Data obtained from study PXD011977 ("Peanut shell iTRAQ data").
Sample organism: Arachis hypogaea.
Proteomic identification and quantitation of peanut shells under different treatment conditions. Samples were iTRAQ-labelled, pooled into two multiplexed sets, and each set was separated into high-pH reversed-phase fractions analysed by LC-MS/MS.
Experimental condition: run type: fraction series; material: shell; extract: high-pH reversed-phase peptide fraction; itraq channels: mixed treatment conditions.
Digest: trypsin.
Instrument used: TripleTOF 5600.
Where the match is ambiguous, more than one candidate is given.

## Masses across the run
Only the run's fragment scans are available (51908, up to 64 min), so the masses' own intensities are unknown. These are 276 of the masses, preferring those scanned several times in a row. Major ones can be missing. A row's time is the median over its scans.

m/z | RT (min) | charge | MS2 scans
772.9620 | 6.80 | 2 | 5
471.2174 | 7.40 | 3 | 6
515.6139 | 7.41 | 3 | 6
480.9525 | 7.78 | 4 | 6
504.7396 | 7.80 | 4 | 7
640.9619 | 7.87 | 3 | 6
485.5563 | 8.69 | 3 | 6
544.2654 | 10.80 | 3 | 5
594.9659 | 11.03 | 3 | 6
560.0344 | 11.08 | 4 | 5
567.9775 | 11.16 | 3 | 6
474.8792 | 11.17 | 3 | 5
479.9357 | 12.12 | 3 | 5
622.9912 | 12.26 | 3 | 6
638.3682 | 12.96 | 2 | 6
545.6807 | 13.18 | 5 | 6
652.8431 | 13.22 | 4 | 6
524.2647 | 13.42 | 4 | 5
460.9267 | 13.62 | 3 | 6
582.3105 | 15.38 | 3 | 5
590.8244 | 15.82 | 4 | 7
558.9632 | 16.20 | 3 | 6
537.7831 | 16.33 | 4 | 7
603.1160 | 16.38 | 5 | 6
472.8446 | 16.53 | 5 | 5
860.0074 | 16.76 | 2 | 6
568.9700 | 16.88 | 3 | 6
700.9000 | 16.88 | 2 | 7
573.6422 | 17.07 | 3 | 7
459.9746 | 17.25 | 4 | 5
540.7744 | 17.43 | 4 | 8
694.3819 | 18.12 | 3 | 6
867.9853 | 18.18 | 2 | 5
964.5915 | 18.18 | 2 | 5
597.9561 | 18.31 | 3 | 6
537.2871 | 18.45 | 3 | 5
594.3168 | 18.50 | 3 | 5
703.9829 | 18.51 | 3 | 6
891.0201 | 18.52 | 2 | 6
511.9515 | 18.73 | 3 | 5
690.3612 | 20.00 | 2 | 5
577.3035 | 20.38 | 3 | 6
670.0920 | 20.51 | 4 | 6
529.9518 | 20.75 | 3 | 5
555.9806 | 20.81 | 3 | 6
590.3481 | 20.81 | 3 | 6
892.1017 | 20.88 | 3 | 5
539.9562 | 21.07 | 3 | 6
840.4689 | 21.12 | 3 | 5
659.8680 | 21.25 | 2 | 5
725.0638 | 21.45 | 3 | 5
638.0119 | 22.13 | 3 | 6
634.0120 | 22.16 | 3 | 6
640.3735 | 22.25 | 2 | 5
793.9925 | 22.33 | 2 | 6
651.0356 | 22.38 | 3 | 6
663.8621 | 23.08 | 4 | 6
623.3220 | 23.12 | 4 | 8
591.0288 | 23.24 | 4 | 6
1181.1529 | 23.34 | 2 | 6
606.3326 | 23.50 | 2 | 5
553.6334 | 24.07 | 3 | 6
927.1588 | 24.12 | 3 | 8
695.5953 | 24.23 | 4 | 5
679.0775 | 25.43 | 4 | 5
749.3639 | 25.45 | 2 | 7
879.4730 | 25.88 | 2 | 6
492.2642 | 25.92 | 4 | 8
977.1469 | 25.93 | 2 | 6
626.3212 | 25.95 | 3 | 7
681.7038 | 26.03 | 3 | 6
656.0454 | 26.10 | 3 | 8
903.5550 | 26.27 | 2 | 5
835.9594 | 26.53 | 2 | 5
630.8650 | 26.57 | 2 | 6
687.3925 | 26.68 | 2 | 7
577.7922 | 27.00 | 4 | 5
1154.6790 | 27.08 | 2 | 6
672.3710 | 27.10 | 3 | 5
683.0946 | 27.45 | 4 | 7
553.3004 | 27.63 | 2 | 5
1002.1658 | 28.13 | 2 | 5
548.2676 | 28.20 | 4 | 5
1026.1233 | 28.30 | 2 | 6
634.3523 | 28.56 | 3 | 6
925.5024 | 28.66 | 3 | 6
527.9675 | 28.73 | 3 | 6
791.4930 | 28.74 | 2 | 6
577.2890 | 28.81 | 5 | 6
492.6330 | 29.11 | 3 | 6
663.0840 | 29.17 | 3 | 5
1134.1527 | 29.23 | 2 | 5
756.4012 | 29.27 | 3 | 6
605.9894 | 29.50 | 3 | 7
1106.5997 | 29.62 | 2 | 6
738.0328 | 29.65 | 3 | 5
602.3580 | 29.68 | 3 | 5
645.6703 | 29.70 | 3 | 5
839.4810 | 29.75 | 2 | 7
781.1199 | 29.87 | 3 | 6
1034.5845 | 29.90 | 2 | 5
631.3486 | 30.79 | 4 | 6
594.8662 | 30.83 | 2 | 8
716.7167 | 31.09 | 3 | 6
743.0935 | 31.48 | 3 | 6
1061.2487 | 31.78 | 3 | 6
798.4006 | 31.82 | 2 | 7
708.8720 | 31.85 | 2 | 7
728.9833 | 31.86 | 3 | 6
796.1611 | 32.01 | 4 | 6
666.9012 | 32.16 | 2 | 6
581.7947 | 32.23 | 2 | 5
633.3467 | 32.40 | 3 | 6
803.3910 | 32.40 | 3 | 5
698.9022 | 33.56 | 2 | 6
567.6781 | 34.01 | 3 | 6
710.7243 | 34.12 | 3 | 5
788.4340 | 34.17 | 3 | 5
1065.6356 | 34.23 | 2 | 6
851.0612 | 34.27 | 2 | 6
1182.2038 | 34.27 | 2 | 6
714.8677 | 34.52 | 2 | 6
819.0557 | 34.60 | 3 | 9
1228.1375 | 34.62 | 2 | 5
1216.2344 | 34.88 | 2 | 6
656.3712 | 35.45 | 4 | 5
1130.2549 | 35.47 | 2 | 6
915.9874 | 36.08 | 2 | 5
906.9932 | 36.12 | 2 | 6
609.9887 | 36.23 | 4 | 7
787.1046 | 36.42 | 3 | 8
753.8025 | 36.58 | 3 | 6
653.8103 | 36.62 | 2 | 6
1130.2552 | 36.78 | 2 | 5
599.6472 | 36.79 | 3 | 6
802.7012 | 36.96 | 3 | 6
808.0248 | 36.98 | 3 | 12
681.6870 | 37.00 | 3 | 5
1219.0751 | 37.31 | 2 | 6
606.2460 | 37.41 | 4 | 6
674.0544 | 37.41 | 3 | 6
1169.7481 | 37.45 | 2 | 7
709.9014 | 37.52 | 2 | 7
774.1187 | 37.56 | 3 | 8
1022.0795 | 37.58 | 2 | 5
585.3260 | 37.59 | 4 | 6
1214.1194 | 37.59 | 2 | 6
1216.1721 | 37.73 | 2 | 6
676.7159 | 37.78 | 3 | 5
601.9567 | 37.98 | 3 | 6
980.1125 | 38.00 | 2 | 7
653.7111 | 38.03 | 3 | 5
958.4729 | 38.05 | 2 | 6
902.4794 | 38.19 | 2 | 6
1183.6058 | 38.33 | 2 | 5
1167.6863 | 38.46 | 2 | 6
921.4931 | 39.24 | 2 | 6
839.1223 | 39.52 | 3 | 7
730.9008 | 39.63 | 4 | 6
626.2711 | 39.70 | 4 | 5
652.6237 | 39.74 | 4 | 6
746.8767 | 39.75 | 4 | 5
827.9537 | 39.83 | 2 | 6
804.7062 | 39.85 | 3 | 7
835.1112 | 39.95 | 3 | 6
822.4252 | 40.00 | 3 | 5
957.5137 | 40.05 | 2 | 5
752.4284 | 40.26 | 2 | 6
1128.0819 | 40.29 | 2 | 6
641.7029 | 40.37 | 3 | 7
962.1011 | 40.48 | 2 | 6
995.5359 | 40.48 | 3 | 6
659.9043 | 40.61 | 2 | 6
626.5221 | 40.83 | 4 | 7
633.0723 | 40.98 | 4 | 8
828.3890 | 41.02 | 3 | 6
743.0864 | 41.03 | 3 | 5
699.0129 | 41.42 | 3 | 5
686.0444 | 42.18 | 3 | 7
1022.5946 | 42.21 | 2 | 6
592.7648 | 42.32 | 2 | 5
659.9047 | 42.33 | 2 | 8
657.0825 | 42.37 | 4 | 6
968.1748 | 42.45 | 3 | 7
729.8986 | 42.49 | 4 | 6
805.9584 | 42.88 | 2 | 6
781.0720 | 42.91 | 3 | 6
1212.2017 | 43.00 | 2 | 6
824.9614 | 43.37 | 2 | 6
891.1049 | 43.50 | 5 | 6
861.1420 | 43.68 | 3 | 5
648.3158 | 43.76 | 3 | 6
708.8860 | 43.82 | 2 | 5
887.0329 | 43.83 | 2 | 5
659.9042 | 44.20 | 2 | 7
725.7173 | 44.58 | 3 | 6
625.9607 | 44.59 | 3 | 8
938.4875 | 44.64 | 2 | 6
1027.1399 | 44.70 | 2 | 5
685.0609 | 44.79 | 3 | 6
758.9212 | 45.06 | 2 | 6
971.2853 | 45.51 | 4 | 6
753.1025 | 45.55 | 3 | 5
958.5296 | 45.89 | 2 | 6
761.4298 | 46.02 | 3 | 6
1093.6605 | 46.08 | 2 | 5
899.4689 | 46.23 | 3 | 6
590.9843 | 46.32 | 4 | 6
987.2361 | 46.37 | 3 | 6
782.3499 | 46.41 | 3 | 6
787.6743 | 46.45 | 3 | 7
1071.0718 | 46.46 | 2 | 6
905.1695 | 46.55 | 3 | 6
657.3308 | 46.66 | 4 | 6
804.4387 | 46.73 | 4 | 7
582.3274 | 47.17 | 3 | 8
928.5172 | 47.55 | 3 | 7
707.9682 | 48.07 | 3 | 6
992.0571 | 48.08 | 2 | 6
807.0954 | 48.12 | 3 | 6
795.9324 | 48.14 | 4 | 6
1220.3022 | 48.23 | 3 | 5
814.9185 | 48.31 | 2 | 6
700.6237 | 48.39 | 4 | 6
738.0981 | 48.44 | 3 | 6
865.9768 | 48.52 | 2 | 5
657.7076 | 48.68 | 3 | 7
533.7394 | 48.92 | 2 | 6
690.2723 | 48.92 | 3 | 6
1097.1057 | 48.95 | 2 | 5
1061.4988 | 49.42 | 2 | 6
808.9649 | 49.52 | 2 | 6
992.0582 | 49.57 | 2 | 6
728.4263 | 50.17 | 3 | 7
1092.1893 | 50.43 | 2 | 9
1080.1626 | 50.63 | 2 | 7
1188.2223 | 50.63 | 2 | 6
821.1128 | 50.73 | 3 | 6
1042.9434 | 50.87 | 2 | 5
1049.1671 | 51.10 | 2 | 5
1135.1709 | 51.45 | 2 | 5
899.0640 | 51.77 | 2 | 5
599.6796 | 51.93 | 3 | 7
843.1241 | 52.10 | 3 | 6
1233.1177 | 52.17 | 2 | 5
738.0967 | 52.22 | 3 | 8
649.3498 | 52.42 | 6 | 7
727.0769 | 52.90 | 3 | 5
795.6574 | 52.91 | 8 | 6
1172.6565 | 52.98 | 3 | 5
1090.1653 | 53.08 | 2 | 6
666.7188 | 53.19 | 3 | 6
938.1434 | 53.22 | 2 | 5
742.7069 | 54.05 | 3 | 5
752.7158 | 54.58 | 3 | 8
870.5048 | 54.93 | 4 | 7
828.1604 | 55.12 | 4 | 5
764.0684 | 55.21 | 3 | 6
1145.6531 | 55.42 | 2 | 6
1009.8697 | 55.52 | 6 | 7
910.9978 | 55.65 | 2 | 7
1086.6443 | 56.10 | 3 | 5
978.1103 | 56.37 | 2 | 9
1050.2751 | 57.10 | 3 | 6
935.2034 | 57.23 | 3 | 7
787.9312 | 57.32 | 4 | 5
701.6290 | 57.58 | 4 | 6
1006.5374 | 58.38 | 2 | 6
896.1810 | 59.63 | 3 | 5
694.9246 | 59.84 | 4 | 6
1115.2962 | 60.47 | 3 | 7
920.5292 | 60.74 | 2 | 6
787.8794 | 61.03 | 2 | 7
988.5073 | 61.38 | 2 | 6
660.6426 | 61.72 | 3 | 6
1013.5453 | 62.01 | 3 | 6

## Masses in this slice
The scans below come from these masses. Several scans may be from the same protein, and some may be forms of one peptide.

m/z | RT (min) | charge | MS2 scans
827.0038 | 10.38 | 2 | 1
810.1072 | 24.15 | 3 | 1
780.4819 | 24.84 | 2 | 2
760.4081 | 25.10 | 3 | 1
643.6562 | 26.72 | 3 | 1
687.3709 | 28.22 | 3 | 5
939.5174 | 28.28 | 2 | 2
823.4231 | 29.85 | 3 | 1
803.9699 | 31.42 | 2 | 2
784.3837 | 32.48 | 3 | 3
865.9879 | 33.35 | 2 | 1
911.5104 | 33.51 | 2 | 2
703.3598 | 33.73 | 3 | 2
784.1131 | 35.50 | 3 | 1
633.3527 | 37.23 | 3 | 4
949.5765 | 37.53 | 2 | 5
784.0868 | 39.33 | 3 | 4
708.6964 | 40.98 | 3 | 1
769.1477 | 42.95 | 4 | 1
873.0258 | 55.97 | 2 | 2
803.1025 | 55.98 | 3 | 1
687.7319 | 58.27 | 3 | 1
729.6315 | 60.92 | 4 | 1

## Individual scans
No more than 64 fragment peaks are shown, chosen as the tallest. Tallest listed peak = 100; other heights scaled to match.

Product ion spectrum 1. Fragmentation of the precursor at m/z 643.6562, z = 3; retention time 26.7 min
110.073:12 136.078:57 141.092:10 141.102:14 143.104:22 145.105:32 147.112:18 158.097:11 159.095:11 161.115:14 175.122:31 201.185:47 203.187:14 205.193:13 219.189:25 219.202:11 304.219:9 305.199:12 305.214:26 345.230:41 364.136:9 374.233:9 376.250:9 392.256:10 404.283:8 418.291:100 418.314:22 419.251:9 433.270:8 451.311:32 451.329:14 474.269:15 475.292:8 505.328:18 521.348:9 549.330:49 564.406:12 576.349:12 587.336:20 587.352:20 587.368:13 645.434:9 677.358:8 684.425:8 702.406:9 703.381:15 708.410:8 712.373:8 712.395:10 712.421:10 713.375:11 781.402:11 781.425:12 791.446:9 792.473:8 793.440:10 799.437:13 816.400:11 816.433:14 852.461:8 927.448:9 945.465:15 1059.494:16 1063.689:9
Top hit: [+304.2054]-LMYSANENDLEGIR
Posterior probability: 99%
From: Protein kinase domain-containing protein (Ahy_B10g100550, A0A444WWY7)
Explained peaks: 175.122 is y1, 345.230 is y3, 474.269 is y4, 587.352 is y5, 816.433 is y7, 945.465 is y8, 1059.494 is y9, 418.291 is b1, 549.330 is b2, 712.395 is b3, 799.437 is b4, 927.448 is y8-H2O, 781.425 is b4-H2O, 852.461 is b5-H2O, 521.348 is a2, 136.078 is imm Y, 305.214 is cleaved tag

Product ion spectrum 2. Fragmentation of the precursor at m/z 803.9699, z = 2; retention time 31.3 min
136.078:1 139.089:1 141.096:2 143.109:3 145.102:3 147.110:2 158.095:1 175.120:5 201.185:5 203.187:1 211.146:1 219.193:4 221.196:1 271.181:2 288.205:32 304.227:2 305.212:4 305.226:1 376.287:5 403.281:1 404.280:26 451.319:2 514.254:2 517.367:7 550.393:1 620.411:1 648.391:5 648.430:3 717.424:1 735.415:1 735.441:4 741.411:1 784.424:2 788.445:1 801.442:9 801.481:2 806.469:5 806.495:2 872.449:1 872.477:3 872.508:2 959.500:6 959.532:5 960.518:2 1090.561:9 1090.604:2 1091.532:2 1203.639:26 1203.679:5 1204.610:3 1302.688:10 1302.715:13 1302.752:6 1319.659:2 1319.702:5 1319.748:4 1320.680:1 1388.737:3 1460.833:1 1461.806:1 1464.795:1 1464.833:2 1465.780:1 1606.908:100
Top hit: [+304.2054]-VLMSAPLSTDLR
Posterior probability: 99%
From: a variant or close relative of Putative L24 ribosomal protein (Ahy_Scaffold1g107000, B4UWB3)
Explained peaks: 175.120 is y1, 288.205 is y2, 801.442 is y7, 872.477 is y8, 959.500 is y9, 1090.561 is y10, 1203.639 is y11, 404.280 is b1, 517.367 is b2, 735.441 is b4, 806.469 is b5, 1319.702 is b10, 158.095 is y1-NH3, 271.181 is y2-NH3, 784.424 is y7-NH3, 717.424 is b4-H2O, 376.287 is a1, 620.411 is a3, 1606.908 is precursor, 211.146 is int(PL), 514.254 is int(PLSTD), 305.212 is cleaved tag

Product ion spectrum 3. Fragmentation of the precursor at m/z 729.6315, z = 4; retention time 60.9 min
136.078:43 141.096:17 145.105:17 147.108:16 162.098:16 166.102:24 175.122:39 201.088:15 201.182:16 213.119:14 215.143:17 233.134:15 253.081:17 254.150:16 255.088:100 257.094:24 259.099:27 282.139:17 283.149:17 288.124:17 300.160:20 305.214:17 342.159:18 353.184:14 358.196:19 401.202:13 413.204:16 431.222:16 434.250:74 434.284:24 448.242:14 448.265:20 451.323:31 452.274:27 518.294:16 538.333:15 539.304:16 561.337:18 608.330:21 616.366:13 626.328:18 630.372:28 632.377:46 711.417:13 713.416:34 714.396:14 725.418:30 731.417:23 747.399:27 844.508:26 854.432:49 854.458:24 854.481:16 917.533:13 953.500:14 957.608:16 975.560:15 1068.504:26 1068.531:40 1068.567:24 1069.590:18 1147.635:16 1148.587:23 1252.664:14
Top hit: [+304.2054]-EPVTLLEYSM[+15.9949]NAVTEGIDAIATTR at M+1
Posterior probability: 60%
Other candidates: [+304.2054]-EPVTLLEYSM[+15.9949]N[+0.9840]AVTEGIDAIATTR, 25%
Deamidation and a 13C precursor both add about 1 Da.
From: 2-isopropylmalate synthase (Ahy_B09g099473, A0A444XTV0)
Explained peaks for the first candidate: 175.122 is y1, 561.337 is y5, 632.377 is y6, 747.399 is y7, 434.250 is b1, 630.372 is b3, 731.417 is b4, 844.508 is b5, 957.608 is b6, 431.222 is y4-NH3, 713.416 is b4-H2O, 401.202 is int(AVTE), 136.078 is imm Y, 305.214 is cleaved tag

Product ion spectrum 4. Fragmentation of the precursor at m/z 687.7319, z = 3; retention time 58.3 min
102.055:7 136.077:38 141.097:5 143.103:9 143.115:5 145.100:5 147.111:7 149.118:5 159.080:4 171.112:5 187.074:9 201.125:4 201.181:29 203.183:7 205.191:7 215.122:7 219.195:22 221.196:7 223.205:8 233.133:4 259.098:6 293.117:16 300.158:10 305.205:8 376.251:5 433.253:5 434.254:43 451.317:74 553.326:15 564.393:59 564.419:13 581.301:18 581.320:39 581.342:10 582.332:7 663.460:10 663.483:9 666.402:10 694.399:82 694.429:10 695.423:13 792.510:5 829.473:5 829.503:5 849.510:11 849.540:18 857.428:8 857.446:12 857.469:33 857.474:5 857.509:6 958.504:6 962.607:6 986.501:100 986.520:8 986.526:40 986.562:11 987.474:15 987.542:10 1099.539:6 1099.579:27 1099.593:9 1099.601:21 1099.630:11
Top hit: [+304.2054]-EFLYEILGEVIK[+304.2054]
Posterior probability: 99%
From: 2-isopropylmalate synthase (Ahy_B09g099473, A0A444XTV0)
Explained peaks: 451.317 is y1, 564.393 is y2, 663.460 is y3, 792.510 is y4, 849.540 is y5, 962.607 is y6, 434.254 is b1, 581.320 is b2, 694.399 is b3, 857.469 is b4, 986.520 is b5, 1099.601 is b6, 553.326 is a2, 666.402 is a3, 829.473 is a4, 171.112 is int(LG), 102.055 is imm E, 136.077 is imm Y

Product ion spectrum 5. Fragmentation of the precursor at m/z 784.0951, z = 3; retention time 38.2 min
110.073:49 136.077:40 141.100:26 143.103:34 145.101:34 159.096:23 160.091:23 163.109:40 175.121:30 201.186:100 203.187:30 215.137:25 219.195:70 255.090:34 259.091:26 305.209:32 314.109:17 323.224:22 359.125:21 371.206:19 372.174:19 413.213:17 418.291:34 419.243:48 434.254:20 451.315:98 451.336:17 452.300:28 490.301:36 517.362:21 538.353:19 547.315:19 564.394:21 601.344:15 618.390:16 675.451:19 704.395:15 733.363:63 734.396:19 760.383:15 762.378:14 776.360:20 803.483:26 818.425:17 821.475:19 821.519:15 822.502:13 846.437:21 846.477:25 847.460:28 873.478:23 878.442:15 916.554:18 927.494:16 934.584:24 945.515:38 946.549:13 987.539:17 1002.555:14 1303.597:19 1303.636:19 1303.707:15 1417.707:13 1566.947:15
Top hit: [+304.2054]-NAGADLVGGEDLIEQIK[+304.2054]
Posterior probability: 99%
From: Large ribosomal subunit protein uL1c (Ahy_B03g067465, A0A445A701)
Explained peaks: 451.315 is y1, 564.394 is y2, 821.519 is y4, 934.584 is y5, 490.301 is b2, 547.315 is b3, 846.477 is b6, 945.515 is b7, 1002.555 is b8, 1303.636 is b11, 803.483 is y4-H2O

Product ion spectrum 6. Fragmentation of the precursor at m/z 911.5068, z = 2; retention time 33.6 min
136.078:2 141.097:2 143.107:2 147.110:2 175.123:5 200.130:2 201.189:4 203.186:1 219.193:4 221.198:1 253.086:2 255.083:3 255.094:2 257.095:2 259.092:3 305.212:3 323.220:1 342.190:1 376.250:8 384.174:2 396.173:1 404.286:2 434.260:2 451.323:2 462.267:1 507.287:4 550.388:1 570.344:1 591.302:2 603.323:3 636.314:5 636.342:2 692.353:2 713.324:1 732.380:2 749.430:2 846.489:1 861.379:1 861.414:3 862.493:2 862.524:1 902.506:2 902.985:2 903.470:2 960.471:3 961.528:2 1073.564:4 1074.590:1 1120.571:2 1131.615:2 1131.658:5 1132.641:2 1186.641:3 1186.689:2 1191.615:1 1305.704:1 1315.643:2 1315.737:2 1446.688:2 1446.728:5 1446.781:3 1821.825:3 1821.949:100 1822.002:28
Top hit: [+304.2054]-AMEILVEESNVQR
Posterior probability: 99%
From: Serine/threonine-protein phosphatase (Ahy_B07g088732, A0A444YF90)
Explained peaks: 603.323 is y5, 861.414 is y7, 960.471 is y8, 1073.564 is y9, 1186.641 is y10, 1446.728 is y12, 376.250 is b1, 507.287 is b2, 636.342 is b3, 749.430 is b4, 862.493 is b5, 902.985 is precursor-NH3++, 305.212 is cleaved tag

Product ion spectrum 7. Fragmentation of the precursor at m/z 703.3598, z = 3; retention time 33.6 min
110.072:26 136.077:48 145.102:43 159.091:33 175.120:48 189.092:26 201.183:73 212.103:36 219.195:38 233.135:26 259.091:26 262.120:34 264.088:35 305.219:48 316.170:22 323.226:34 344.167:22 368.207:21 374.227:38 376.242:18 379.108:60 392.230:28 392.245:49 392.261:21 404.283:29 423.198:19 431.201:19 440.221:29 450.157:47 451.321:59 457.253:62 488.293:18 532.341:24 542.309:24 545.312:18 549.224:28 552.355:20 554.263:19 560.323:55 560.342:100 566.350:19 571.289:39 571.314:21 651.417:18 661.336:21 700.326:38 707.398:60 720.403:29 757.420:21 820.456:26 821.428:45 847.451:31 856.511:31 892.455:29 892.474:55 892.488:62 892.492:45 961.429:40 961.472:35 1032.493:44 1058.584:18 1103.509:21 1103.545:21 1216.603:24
Top hit: [+304.2054]-SPAFNALAANFENPNAR
Posterior probability: 99%
From: HP domain-containing protein (Ahy_A04g020442, A0A445DHP5)
Explained peaks: 175.120 is y1, 457.253 is y4, 571.289 is y5, 700.326 is y6, 1032.493 is y9, 1103.509 is y10, 1216.603 is y11, 392.245 is b1, 560.342 is b3, 707.398 is b4, 892.488 is b6, 440.221 is y4-NH3, 554.263 is y5-NH3, 1058.584 is b8-H2O, 532.341 is a3

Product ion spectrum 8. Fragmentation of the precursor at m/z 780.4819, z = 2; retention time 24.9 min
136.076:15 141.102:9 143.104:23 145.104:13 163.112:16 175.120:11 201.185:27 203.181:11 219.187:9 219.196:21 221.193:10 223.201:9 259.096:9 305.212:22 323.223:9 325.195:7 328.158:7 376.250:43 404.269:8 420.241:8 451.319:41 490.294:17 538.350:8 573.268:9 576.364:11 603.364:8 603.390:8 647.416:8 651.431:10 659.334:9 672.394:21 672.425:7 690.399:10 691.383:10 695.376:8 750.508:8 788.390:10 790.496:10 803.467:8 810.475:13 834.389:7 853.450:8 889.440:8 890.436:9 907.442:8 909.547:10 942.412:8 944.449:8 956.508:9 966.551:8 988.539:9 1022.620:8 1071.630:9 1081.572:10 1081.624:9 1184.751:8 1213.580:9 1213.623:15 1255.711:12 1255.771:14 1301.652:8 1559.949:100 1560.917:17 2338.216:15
Top hit: [+304.2054]-AISAYVLSK[+304.2054]
Posterior probability: 99%
From: (+)-neomenthol dehydrogenase (Ahy_A02g009446, A0A445EH43)
Explained peaks: 451.319 is y1, 538.350 is y2, 651.431 is y3, 750.508 is y4, 1071.630 is y7, 376.250 is b1, 576.364 is b3, 647.416 is b4, 810.475 is b5, 909.547 is b6, 1022.620 is b7, 136.076 is imm Y, 305.212 is cleaved tag

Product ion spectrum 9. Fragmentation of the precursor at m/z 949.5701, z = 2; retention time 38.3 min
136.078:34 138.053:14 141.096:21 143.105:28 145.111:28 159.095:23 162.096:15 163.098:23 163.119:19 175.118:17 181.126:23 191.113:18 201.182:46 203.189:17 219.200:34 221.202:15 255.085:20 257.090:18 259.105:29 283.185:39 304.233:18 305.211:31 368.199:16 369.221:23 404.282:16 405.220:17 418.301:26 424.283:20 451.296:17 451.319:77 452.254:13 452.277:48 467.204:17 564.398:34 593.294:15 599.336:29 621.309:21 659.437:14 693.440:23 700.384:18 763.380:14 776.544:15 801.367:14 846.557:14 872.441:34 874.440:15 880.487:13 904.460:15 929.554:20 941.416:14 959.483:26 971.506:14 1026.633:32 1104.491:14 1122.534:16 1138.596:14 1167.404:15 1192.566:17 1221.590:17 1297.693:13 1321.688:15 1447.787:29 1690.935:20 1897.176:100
Top hit: [+304.2054]-FFTGDSYVILK[+304.2054]
Posterior probability: 99%
From: HP domain-containing protein (Ahy_A04g020442, A0A445DHP5)
Explained peaks: 451.319 is y1, 564.398 is y2, 776.544 is y4, 1026.633 is y6, 452.277 is b1, 599.336 is b2, 700.384 is b3, 872.441 is b5, 959.483 is b6, 1122.534 is b7, 1221.590 is b8, 1447.787 is b10, 424.283 is a1, 136.078 is imm Y, 305.211 is cleaved tag

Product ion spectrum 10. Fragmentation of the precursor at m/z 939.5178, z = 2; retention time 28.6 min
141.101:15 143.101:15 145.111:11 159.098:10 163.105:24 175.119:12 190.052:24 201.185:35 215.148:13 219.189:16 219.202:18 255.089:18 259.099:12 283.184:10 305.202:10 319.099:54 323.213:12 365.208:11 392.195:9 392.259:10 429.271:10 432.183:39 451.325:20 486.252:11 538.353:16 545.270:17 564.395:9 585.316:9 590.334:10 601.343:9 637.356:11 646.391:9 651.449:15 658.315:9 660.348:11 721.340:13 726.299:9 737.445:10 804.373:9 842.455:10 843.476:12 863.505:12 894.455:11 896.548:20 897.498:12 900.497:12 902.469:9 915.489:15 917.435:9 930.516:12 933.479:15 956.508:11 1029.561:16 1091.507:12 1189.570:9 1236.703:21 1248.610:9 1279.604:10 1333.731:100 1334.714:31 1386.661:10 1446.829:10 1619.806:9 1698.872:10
Top hit: [+42.0106]-M[+15.9949]ELLPGPADASSISK[+304.2054]
Posterior probability: 99%
From: Zinc protease PQQL-like (Ahy_B03g064719, A0A445A054)
Explained peaks: 451.325 is y1, 538.353 is y2, 651.449 is y3, 896.548 is y6, 590.334 is y9++, 1236.703 is y10, 1333.731 is y11, 1446.829 is y12, 190.052 is b1, 319.099 is b2, 432.183 is b3, 545.270 is b4, 930.516 is precursor-H2O++

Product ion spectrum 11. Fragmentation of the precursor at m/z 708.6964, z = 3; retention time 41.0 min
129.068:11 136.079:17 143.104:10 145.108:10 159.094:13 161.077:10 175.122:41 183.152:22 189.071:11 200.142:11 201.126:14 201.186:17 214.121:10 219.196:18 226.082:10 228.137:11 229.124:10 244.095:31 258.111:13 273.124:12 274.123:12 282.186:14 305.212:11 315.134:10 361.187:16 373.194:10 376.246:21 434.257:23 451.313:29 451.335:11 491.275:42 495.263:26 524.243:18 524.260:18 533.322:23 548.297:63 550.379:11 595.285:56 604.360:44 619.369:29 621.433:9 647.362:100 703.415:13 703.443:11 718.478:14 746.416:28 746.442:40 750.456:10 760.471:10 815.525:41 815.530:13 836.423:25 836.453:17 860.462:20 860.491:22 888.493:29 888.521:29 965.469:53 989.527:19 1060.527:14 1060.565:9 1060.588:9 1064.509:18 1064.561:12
Top hit: [+304.2054]-ADGVVNEAVEQIAYADR
Posterior probability: 99%
From: COBW domain-containing protein (DS421_19g669360, A0A6B9VBU7)
Explained peaks: 175.122 is y1, 361.187 is y3, 524.243 is y4, 595.285 is y5, 836.423 is y7, 965.469 is y8, 376.246 is b1, 491.275 is b2, 548.297 is b3, 647.362 is b4, 746.442 is b5, 860.491 is b6, 989.527 is b7, 1060.565 is b8, 273.124 is y2-NH3, 524.260 is y9-NH3++, 619.369 is a4, 214.121 is int(VN), 226.082 is int(NE-H2O), 244.095 is int(NE), 258.111 is int(EQ), 136.079 is imm Y, 305.212 is cleaved tag

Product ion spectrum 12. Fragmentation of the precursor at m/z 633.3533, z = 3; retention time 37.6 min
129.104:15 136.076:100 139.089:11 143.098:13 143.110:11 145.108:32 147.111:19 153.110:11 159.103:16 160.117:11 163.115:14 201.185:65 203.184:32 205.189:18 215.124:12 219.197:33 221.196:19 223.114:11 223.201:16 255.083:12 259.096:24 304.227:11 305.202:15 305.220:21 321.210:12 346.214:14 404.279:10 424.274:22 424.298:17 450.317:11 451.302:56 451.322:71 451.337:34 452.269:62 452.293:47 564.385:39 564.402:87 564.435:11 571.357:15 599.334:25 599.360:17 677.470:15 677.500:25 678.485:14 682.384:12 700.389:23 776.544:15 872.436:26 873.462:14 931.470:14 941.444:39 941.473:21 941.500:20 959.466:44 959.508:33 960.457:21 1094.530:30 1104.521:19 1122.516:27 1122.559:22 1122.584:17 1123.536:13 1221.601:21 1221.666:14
The same neutral mass as scan 9, at another charge. Recurring here: that scan's b3, b5, b6, b7, b8, y1, y2 and y4.
Top hit: [+304.2054]-FFTGDSYVILK[+304.2054]
Posterior probability: 99%
From: HP domain-containing protein (Ahy_A04g020442, A0A445DHP5)
Explained peaks: 451.322 is y1, 564.402 is y2, 677.470 is y3, 776.544 is y4, 452.269 is b1, 599.360 is b2, 700.389 is b3, 872.436 is b5, 959.466 is b6, 1122.559 is b7, 1221.601 is b8, 682.384 is b3-H2O, 941.473 is b6-H2O, 1104.521 is b7-H2O, 571.357 is a2, 931.470 is a6, 136.076 is imm Y

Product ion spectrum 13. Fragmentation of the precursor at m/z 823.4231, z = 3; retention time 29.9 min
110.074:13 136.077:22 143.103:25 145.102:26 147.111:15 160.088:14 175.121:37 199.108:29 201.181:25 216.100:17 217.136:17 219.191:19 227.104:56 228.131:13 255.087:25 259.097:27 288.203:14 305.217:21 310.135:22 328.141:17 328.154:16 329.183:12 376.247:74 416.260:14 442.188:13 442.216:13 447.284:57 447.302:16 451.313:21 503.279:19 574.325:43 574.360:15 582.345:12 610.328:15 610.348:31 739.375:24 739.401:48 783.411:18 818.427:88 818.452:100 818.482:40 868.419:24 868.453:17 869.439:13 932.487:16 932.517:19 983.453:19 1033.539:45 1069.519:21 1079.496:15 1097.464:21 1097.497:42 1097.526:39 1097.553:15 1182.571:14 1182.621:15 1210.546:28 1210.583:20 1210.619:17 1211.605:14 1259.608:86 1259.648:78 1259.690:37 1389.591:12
Top hit: [+304.2054]-AAYEENGGLPETNPFASGAIR
Posterior probability: 99%
From: ALOG domain-containing protein (Ahy_A07g037250, A0A445CI76)
Explained peaks: 175.121 is y1, 288.203 is y2, 416.260 is y4, 574.325 is y6, 818.452 is y8, 932.487 is y9, 1033.539 is y10, 1259.648 is y12, 376.247 is b1, 447.284 is b2, 610.348 is b3, 739.401 is b4, 868.419 is b5, 1079.496 is b8-NH3, 582.345 is a3, 329.183 is int(SGAI), 136.077 is imm Y

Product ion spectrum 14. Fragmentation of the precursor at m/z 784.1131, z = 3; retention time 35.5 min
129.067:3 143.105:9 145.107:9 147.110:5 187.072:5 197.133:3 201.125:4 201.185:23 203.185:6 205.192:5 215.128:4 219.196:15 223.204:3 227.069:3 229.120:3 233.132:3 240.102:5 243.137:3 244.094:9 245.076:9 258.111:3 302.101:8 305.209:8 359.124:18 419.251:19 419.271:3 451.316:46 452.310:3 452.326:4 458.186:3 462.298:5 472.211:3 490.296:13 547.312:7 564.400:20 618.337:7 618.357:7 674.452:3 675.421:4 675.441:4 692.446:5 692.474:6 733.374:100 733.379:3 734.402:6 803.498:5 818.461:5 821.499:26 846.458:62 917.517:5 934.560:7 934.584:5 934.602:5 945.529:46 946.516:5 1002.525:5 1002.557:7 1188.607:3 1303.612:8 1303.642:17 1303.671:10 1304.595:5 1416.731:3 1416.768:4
The same precursor as scan 5, but 3 min earlier. Recurring here: scan 5's b3, b6, b7, b8, b11, y1, y2 and y5.
Top hit: [+304.2054]-NAGADLVGGEDLIEQIK[+304.2054]
Posterior probability: 99%
From: Large ribosomal subunit protein uL1c (Ahy_B03g067465, A0A445A701)
Explained peaks: 451.316 is y1, 564.400 is y2, 821.499 is y4, 934.584 is y5, 419.251 is b1, 490.296 is b2, 547.312 is b3, 618.357 is b4, 733.379 is b5, 846.458 is b6, 945.529 is b7, 1002.557 is b8, 1188.607 is b10, 1303.642 is b11, 1416.731 is b12, 674.452 is y3-H2O, 675.441 is y3-NH3, 803.498 is y4-H2O, 462.298 is a2, 818.461 is a6, 187.072 is int(AD), 201.125 is int(DL-CO), 229.120 is int(DL), 244.094 is int(GAD), 245.076 is int(ED), 305.209 is cleaved tag

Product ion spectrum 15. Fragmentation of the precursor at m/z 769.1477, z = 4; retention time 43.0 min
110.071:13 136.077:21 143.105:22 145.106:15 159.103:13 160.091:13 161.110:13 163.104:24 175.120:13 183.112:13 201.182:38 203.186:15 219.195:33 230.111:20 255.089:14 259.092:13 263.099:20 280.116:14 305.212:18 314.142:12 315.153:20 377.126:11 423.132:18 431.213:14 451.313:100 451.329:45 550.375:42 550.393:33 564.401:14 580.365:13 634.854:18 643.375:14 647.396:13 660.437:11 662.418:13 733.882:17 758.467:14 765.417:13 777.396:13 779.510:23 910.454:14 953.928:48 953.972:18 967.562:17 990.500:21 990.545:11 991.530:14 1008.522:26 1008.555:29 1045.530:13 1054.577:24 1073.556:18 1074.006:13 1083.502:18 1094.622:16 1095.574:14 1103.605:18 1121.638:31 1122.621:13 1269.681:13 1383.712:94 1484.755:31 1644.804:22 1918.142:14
Top hit: [+304.2054]-RAPEYSLFDTC[+57.0215]FDLSGMTQVK[+304.2054]
Posterior probability: 99%
From: Peptidase A1 domain-containing protein (Ahy_B02g057577, A0A445ACL8)
Explained peaks: 451.313 is y1, 550.393 is y2, 967.562 is y6, 1054.577 is y7, 1008.555 is b6, 1121.638 is b7, 634.854 is b8++, 1383.712 is b9, 1484.755 is b10, 1644.804 is b11, 660.437 is y3-H2O, 990.545 is b6-H2O, 991.530 is b6-NH3, 1103.605 is b7-H2O, 733.882 is b10-H2O++, 1074.006 is b16-NH3++, 423.132 is int(C[+57.0215]FD), 136.077 is imm Y, 305.212 is cleaved tag

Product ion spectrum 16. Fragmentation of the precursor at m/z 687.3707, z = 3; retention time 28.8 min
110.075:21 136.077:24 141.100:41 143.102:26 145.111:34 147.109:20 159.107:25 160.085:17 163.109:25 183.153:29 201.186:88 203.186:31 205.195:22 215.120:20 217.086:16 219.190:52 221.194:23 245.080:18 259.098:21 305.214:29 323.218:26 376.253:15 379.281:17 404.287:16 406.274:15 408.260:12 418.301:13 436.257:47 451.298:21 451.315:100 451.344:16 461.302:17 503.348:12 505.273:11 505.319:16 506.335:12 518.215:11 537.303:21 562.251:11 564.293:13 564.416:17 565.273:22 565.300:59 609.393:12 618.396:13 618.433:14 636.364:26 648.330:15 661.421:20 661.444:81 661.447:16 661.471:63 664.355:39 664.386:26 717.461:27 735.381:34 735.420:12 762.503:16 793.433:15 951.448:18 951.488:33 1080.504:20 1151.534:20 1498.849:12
Top hit: [+304.2054]-MEVATDEAFTPIK[+304.2054]
Posterior probability: 99%
From: inorganic diphosphatase (Ahy_A10g050902, A0A445BAT5)
Explained peaks: 451.315 is y1, 661.447 is y3, 762.503 is y4, 436.257 is b1, 565.300 is b2, 664.355 is b3, 951.488 is b6, 1080.504 is b7, 1151.534 is b8, 408.260 is a1, 537.303 is a2, 636.364 is a3

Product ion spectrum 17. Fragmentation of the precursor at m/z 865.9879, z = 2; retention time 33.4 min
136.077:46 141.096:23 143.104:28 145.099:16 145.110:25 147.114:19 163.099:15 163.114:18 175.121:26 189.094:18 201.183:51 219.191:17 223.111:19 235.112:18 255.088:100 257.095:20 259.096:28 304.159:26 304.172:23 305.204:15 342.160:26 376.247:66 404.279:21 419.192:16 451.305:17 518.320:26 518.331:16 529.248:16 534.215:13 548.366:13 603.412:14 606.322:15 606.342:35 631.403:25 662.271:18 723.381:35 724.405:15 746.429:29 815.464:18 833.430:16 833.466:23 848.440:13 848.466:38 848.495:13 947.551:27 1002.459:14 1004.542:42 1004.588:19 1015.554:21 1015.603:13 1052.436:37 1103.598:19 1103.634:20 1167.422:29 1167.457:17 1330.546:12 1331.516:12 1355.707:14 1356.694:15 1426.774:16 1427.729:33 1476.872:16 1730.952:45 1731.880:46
Top hit: [+304.2054]-ALQLYDSGVFTGR
Posterior probability: 55%
Other candidates: anything else, 45%
From: Cysteine proteinase (Ahy_B01g052869, A0A445AQN1), if the peptide is right
Explained peaks: 175.121 is y1, 723.381 is y7, 1355.707 is y12, 376.247 is b1, 136.077 is imm Y

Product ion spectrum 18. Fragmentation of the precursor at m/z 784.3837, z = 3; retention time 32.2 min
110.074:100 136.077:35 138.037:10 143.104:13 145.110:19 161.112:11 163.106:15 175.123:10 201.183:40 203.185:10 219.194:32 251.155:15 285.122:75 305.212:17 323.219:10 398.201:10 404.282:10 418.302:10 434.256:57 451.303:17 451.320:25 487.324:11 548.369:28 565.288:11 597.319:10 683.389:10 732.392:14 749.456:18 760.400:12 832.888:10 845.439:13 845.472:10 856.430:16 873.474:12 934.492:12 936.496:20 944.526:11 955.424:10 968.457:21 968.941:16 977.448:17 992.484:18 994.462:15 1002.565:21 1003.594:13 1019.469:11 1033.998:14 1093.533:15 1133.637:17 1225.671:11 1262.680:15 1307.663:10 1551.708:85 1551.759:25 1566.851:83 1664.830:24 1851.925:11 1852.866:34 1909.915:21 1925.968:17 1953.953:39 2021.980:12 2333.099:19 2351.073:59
Top hit: [+304.2054]-EYYLYRDEDIMGTLHE
Posterior probability: 99%
From: Protein groES (Ahy_A02g007804, A0A445EDG5)
Explained peaks: 285.122 is y2, 398.201 is y3, 434.256 is b1, 597.319 is b2, 873.474 is b4, 1307.663 is b7, 1551.708 is b9, 1664.830 is b10, 1852.866 is b12, 1953.953 is b13, 977.448 is b13++, 1033.998 is b14++, 968.457 is b13-H2O++, 968.941 is b13-NH3++, 1093.533 is b15-H2O++, 732.392 is a3, 845.472 is a4, 110.074 is imm H, 136.077 is imm Y, 305.212 is cleaved tag

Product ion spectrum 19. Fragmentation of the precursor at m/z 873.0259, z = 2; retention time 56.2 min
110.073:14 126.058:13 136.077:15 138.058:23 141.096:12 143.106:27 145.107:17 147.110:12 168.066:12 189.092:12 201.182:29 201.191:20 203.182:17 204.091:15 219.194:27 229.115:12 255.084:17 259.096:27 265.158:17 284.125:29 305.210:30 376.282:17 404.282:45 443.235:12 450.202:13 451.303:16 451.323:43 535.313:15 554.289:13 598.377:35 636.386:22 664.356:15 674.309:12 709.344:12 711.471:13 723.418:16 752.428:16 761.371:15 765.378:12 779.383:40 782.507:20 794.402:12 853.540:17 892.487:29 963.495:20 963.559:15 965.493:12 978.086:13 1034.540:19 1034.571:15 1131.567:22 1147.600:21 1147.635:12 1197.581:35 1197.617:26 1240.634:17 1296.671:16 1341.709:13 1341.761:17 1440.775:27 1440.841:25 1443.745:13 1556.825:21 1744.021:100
Top hit: [+304.2054]-VMEDIAAIFK[+304.2054]
Posterior probability: 99%
From: NADH:ubiquinone reductase (non-electrogenic) (Ahy_A02g005816, A0A445E8H6)
Explained peaks: 451.323 is y1, 598.377 is y2, 711.471 is y3, 782.507 is y4, 853.540 is y5, 1341.761 is y9, 404.282 is b1, 535.313 is b2, 664.356 is b3, 779.383 is b4, 892.487 is b5, 963.495 is b6, 1034.540 is b7, 1147.635 is b8, 761.371 is b4-H2O, 376.282 is a1, 305.210 is cleaved tag

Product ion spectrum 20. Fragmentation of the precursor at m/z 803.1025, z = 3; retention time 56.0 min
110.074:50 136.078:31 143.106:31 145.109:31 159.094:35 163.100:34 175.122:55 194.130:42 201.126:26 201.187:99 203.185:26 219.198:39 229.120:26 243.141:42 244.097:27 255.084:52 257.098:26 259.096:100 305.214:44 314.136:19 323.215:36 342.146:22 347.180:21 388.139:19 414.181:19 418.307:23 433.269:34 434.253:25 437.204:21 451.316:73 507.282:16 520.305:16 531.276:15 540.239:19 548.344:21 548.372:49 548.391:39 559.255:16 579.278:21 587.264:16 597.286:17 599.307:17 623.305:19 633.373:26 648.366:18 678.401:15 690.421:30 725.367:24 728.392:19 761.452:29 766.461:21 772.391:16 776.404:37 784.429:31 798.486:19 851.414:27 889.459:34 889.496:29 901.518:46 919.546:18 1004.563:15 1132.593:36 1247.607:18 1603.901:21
Top hit: [+304.2054]-QSLGAASLQDGWLEIMLDR
Posterior probability: 99%
From: Alpha-mannosidase (Ahy_A10g047800, A0A445B3J8)
Explained peaks: 175.122 is y1, 776.404 is y6, 889.496 is y7, 1132.593 is y9, 1247.607 is y10, 433.269 is b1, 520.305 is b2, 690.421 is b4, 761.452 is b5, 901.518 is b7-H2O, 159.094 is imm W, 305.214 is cleaved tag

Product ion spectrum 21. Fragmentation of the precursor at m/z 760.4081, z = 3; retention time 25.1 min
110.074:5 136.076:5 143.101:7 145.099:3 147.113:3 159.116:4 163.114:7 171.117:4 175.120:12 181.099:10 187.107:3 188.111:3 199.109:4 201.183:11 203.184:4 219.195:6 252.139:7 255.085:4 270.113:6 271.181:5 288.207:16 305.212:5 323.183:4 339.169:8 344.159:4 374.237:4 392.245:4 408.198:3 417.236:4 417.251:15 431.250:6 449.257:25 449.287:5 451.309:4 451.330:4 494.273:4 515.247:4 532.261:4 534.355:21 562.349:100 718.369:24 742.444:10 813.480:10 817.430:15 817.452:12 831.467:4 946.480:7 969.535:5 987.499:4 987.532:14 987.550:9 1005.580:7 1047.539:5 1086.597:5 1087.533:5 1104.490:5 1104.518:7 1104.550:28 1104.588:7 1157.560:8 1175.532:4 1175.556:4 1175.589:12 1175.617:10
Top hit: [+304.2054]-SGIPTASSVAGTEVSVDEIR
Posterior probability: 99%
From: Protein SSUH2 homolog (Ahy_B04g072524, A0A444ZN52)
Explained peaks: 175.120 is y1, 288.207 is y2, 417.251 is y3, 718.369 is y6, 817.452 is y7, 946.480 is y8, 1047.539 is y9, 1104.550 is y10, 1175.589 is y11, 392.245 is b1, 562.349 is b3, 271.181 is y2-NH3, 515.247 is y4-NH3, 1087.533 is y10-NH3, 1157.560 is y11-H2O, 431.250 is b2-H2O, 742.444 is b5-H2O, 813.480 is b6-H2O, 987.550 is b8-H2O, 1086.597 is b9-H2O, 534.355 is a3, 181.099 is int(PT-H2O), 187.107 is int(SV), 199.109 is int(PT), 305.212 is cleaved tag

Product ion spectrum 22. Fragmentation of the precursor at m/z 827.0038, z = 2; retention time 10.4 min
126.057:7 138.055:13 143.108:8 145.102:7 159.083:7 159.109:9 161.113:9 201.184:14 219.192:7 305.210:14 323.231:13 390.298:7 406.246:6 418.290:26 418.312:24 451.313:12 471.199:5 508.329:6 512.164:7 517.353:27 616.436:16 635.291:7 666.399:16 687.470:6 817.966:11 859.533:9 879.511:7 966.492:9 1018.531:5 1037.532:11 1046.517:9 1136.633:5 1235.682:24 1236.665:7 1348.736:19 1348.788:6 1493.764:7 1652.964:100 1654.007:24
Top hit: [+304.2054]-IVVAGDQGTGK[+304.2054]
Posterior probability: 99%
From: Mitochondrial Rho GTPase (Ahy_A09g044635, A0A445BKG6)
Explained peaks: 451.313 is y1, 508.329 is y2, 666.399 is y4, 966.492 is y7, 1037.532 is y8, 1136.633 is y9, 1235.682 is y10, 418.290 is b1, 517.353 is b2, 616.436 is b3, 687.470 is b4, 859.533 is b6, 390.298 is a1, 817.966 is precursor-H2O++, 1652.964 is precursor, 305.210 is cleaved tag

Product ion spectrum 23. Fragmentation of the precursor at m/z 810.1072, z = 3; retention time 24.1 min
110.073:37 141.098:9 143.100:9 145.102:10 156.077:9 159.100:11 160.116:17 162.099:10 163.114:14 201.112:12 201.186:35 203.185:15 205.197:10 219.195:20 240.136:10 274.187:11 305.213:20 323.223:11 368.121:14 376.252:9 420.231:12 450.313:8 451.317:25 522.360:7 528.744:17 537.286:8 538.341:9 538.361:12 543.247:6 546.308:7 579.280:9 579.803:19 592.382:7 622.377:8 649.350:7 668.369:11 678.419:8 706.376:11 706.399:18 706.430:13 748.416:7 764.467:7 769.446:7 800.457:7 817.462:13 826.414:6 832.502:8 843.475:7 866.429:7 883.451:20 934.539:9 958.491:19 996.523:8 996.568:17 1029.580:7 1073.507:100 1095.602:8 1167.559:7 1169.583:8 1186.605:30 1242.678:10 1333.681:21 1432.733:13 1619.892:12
Top hit: [+304.2054]-SSLNHDDIFVLDTESK[+304.2054]
Posterior probability: 99%
From: HP domain-containing protein (Ahy_A04g020442, A0A445DHP5)
Explained peaks: 451.317 is y1, 538.341 is y2, 883.451 is y5, 996.568 is y6, 1095.602 is y7, 1242.678 is y8, 706.399 is b4, 843.475 is b5, 958.491 is b6, 1073.507 is b7, 1186.605 is b8, 1333.681 is b9, 1432.733 is b10, 866.429 is y5-NH3, 528.744 is b7-NH3++, 1169.583 is b8-NH3, 368.121 is int(HDD), 110.073 is imm H, 305.213 is cleaved tag

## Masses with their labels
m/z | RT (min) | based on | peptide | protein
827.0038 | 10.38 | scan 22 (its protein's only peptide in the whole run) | [+304.2054]-IVVAGDQGTGK[+304.2054] | Mitochondrial Rho GTPase (A0A445BKG6) (rests on one peptide)
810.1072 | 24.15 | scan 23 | [+304.2054]-SSLNHDDIFVLDTESK[+304.2054] | HP domain-containing protein (A0A445DHP5)
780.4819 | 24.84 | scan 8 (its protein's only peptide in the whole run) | [+304.2054]-AISAYVLSK[+304.2054] | (+)-neomenthol dehydrogenase (A0A445EH43) (rests on one peptide)
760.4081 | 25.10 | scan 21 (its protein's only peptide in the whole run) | [+304.2054]-SGIPTASSVAGTEVSVDEIR | Protein SSUH2 homolog (A0A444ZN52) (rests on one peptide)
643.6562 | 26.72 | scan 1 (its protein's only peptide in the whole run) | [+304.2054]-LMYSANENDLEGIR | Protein kinase domain-containing protein (A0A444WWY7) (rests on one peptide)
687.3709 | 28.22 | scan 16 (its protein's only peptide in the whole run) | [+304.2054]-MEVATDEAFTPIK[+304.2054] | inorganic diphosphatase (A0A445BAT5) (rests on one peptide)
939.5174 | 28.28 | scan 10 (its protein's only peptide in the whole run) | [+42.0106]-M[+15.9949]ELLPGPADASSISK[+304.2054] | Zinc protease PQQL-like (A0A445A054) (rests on one peptide)
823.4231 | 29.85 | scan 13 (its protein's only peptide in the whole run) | [+304.2054]-AAYEENGGLPETNPFASGAIR | ALOG domain-containing protein (A0A445CI76) (rests on one peptide)
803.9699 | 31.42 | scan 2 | [+304.2054]-VLMSAPLSTDLR | a variant or close relative of Putative L24 ribosomal protein (B4UWB3)
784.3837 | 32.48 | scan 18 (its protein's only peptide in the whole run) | [+304.2054]-EYYLYRDEDIMGTLHE | Protein groES (A0A445EDG5) (rests on one peptide)
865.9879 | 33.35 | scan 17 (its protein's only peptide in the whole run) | [+304.2054]-ALQLYDSGVFTGR (uncertain) | Cysteine proteinase (A0A445AQN1), if the peptide is right (rests on one peptide)
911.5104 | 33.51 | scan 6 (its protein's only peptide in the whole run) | [+304.2054]-AMEILVEESNVQR | Serine/threonine-protein phosphatase (A0A444YF90) (rests on one peptide)
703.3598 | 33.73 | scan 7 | [+304.2054]-SPAFNALAANFENPNAR | HP domain-containing protein (A0A445DHP5)
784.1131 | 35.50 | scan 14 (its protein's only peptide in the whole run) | [+304.2054]-NAGADLVGGEDLIEQIK[+304.2054] | Large ribosomal subunit protein uL1c (A0A445A701) (rests on one peptide)
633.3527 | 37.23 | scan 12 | [+304.2054]-FFTGDSYVILK[+304.2054] | HP domain-containing protein (A0A445DHP5)
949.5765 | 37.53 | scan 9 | [+304.2054]-FFTGDSYVILK[+304.2054] | HP domain-containing protein (A0A445DHP5)
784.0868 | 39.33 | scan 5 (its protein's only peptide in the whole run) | [+304.2054]-NAGADLVGGEDLIEQIK[+304.2054] | Large ribosomal subunit protein uL1c (A0A445A701) (rests on one peptide)
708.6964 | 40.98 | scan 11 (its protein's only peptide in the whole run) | [+304.2054]-ADGVVNEAVEQIAYADR | COBW domain-containing protein (A0A6B9VBU7) (rests on one peptide)
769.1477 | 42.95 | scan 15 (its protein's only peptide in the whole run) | [+304.2054]-RAPEYSLFDTC[+57.0215]FDLSGMTQVK[+304.2054] | Peptidase A1 domain-containing protein (A0A445ACL8) (rests on one peptide)
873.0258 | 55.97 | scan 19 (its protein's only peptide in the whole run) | [+304.2054]-VMEDIAAIFK[+304.2054] | NADH:ubiquinone reductase (non-electrogenic) (A0A445E8H6) (rests on one peptide)
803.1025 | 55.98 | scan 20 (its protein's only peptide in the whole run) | [+304.2054]-QSLGAASLQDGWLEIMLDR | Alpha-mannosidase (A0A445B3J8) (rests on one peptide)
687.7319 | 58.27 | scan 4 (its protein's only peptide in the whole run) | [+304.2054]-EFLYEILGEVIK[+304.2054] | 2-isopropylmalate synthase (A0A444XTV0) (rests on one peptide)
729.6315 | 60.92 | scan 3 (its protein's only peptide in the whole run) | [+304.2054]-EPVTLLEYSM[+15.9949]NAVTEGIDAIATTR at M+1 (uncertain) | 2-isopropylmalate synthase (A0A444XTV0) (rests on one peptide)

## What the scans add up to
- Scans 3 and 4: 2 peptides of 2-isopropylmalate synthase (Ahy_B09g099473, A0A444XTV0). These scans cover residues 232-243 and 546-569 of its 710 residues.
- Scans 7, 9, 12 and 23: 3 peptides of HP domain-containing protein (Ahy_A04g020442, A0A445DHP5). These scans cover residues 41-51, 156-171 and 783-799 of its 975 residues.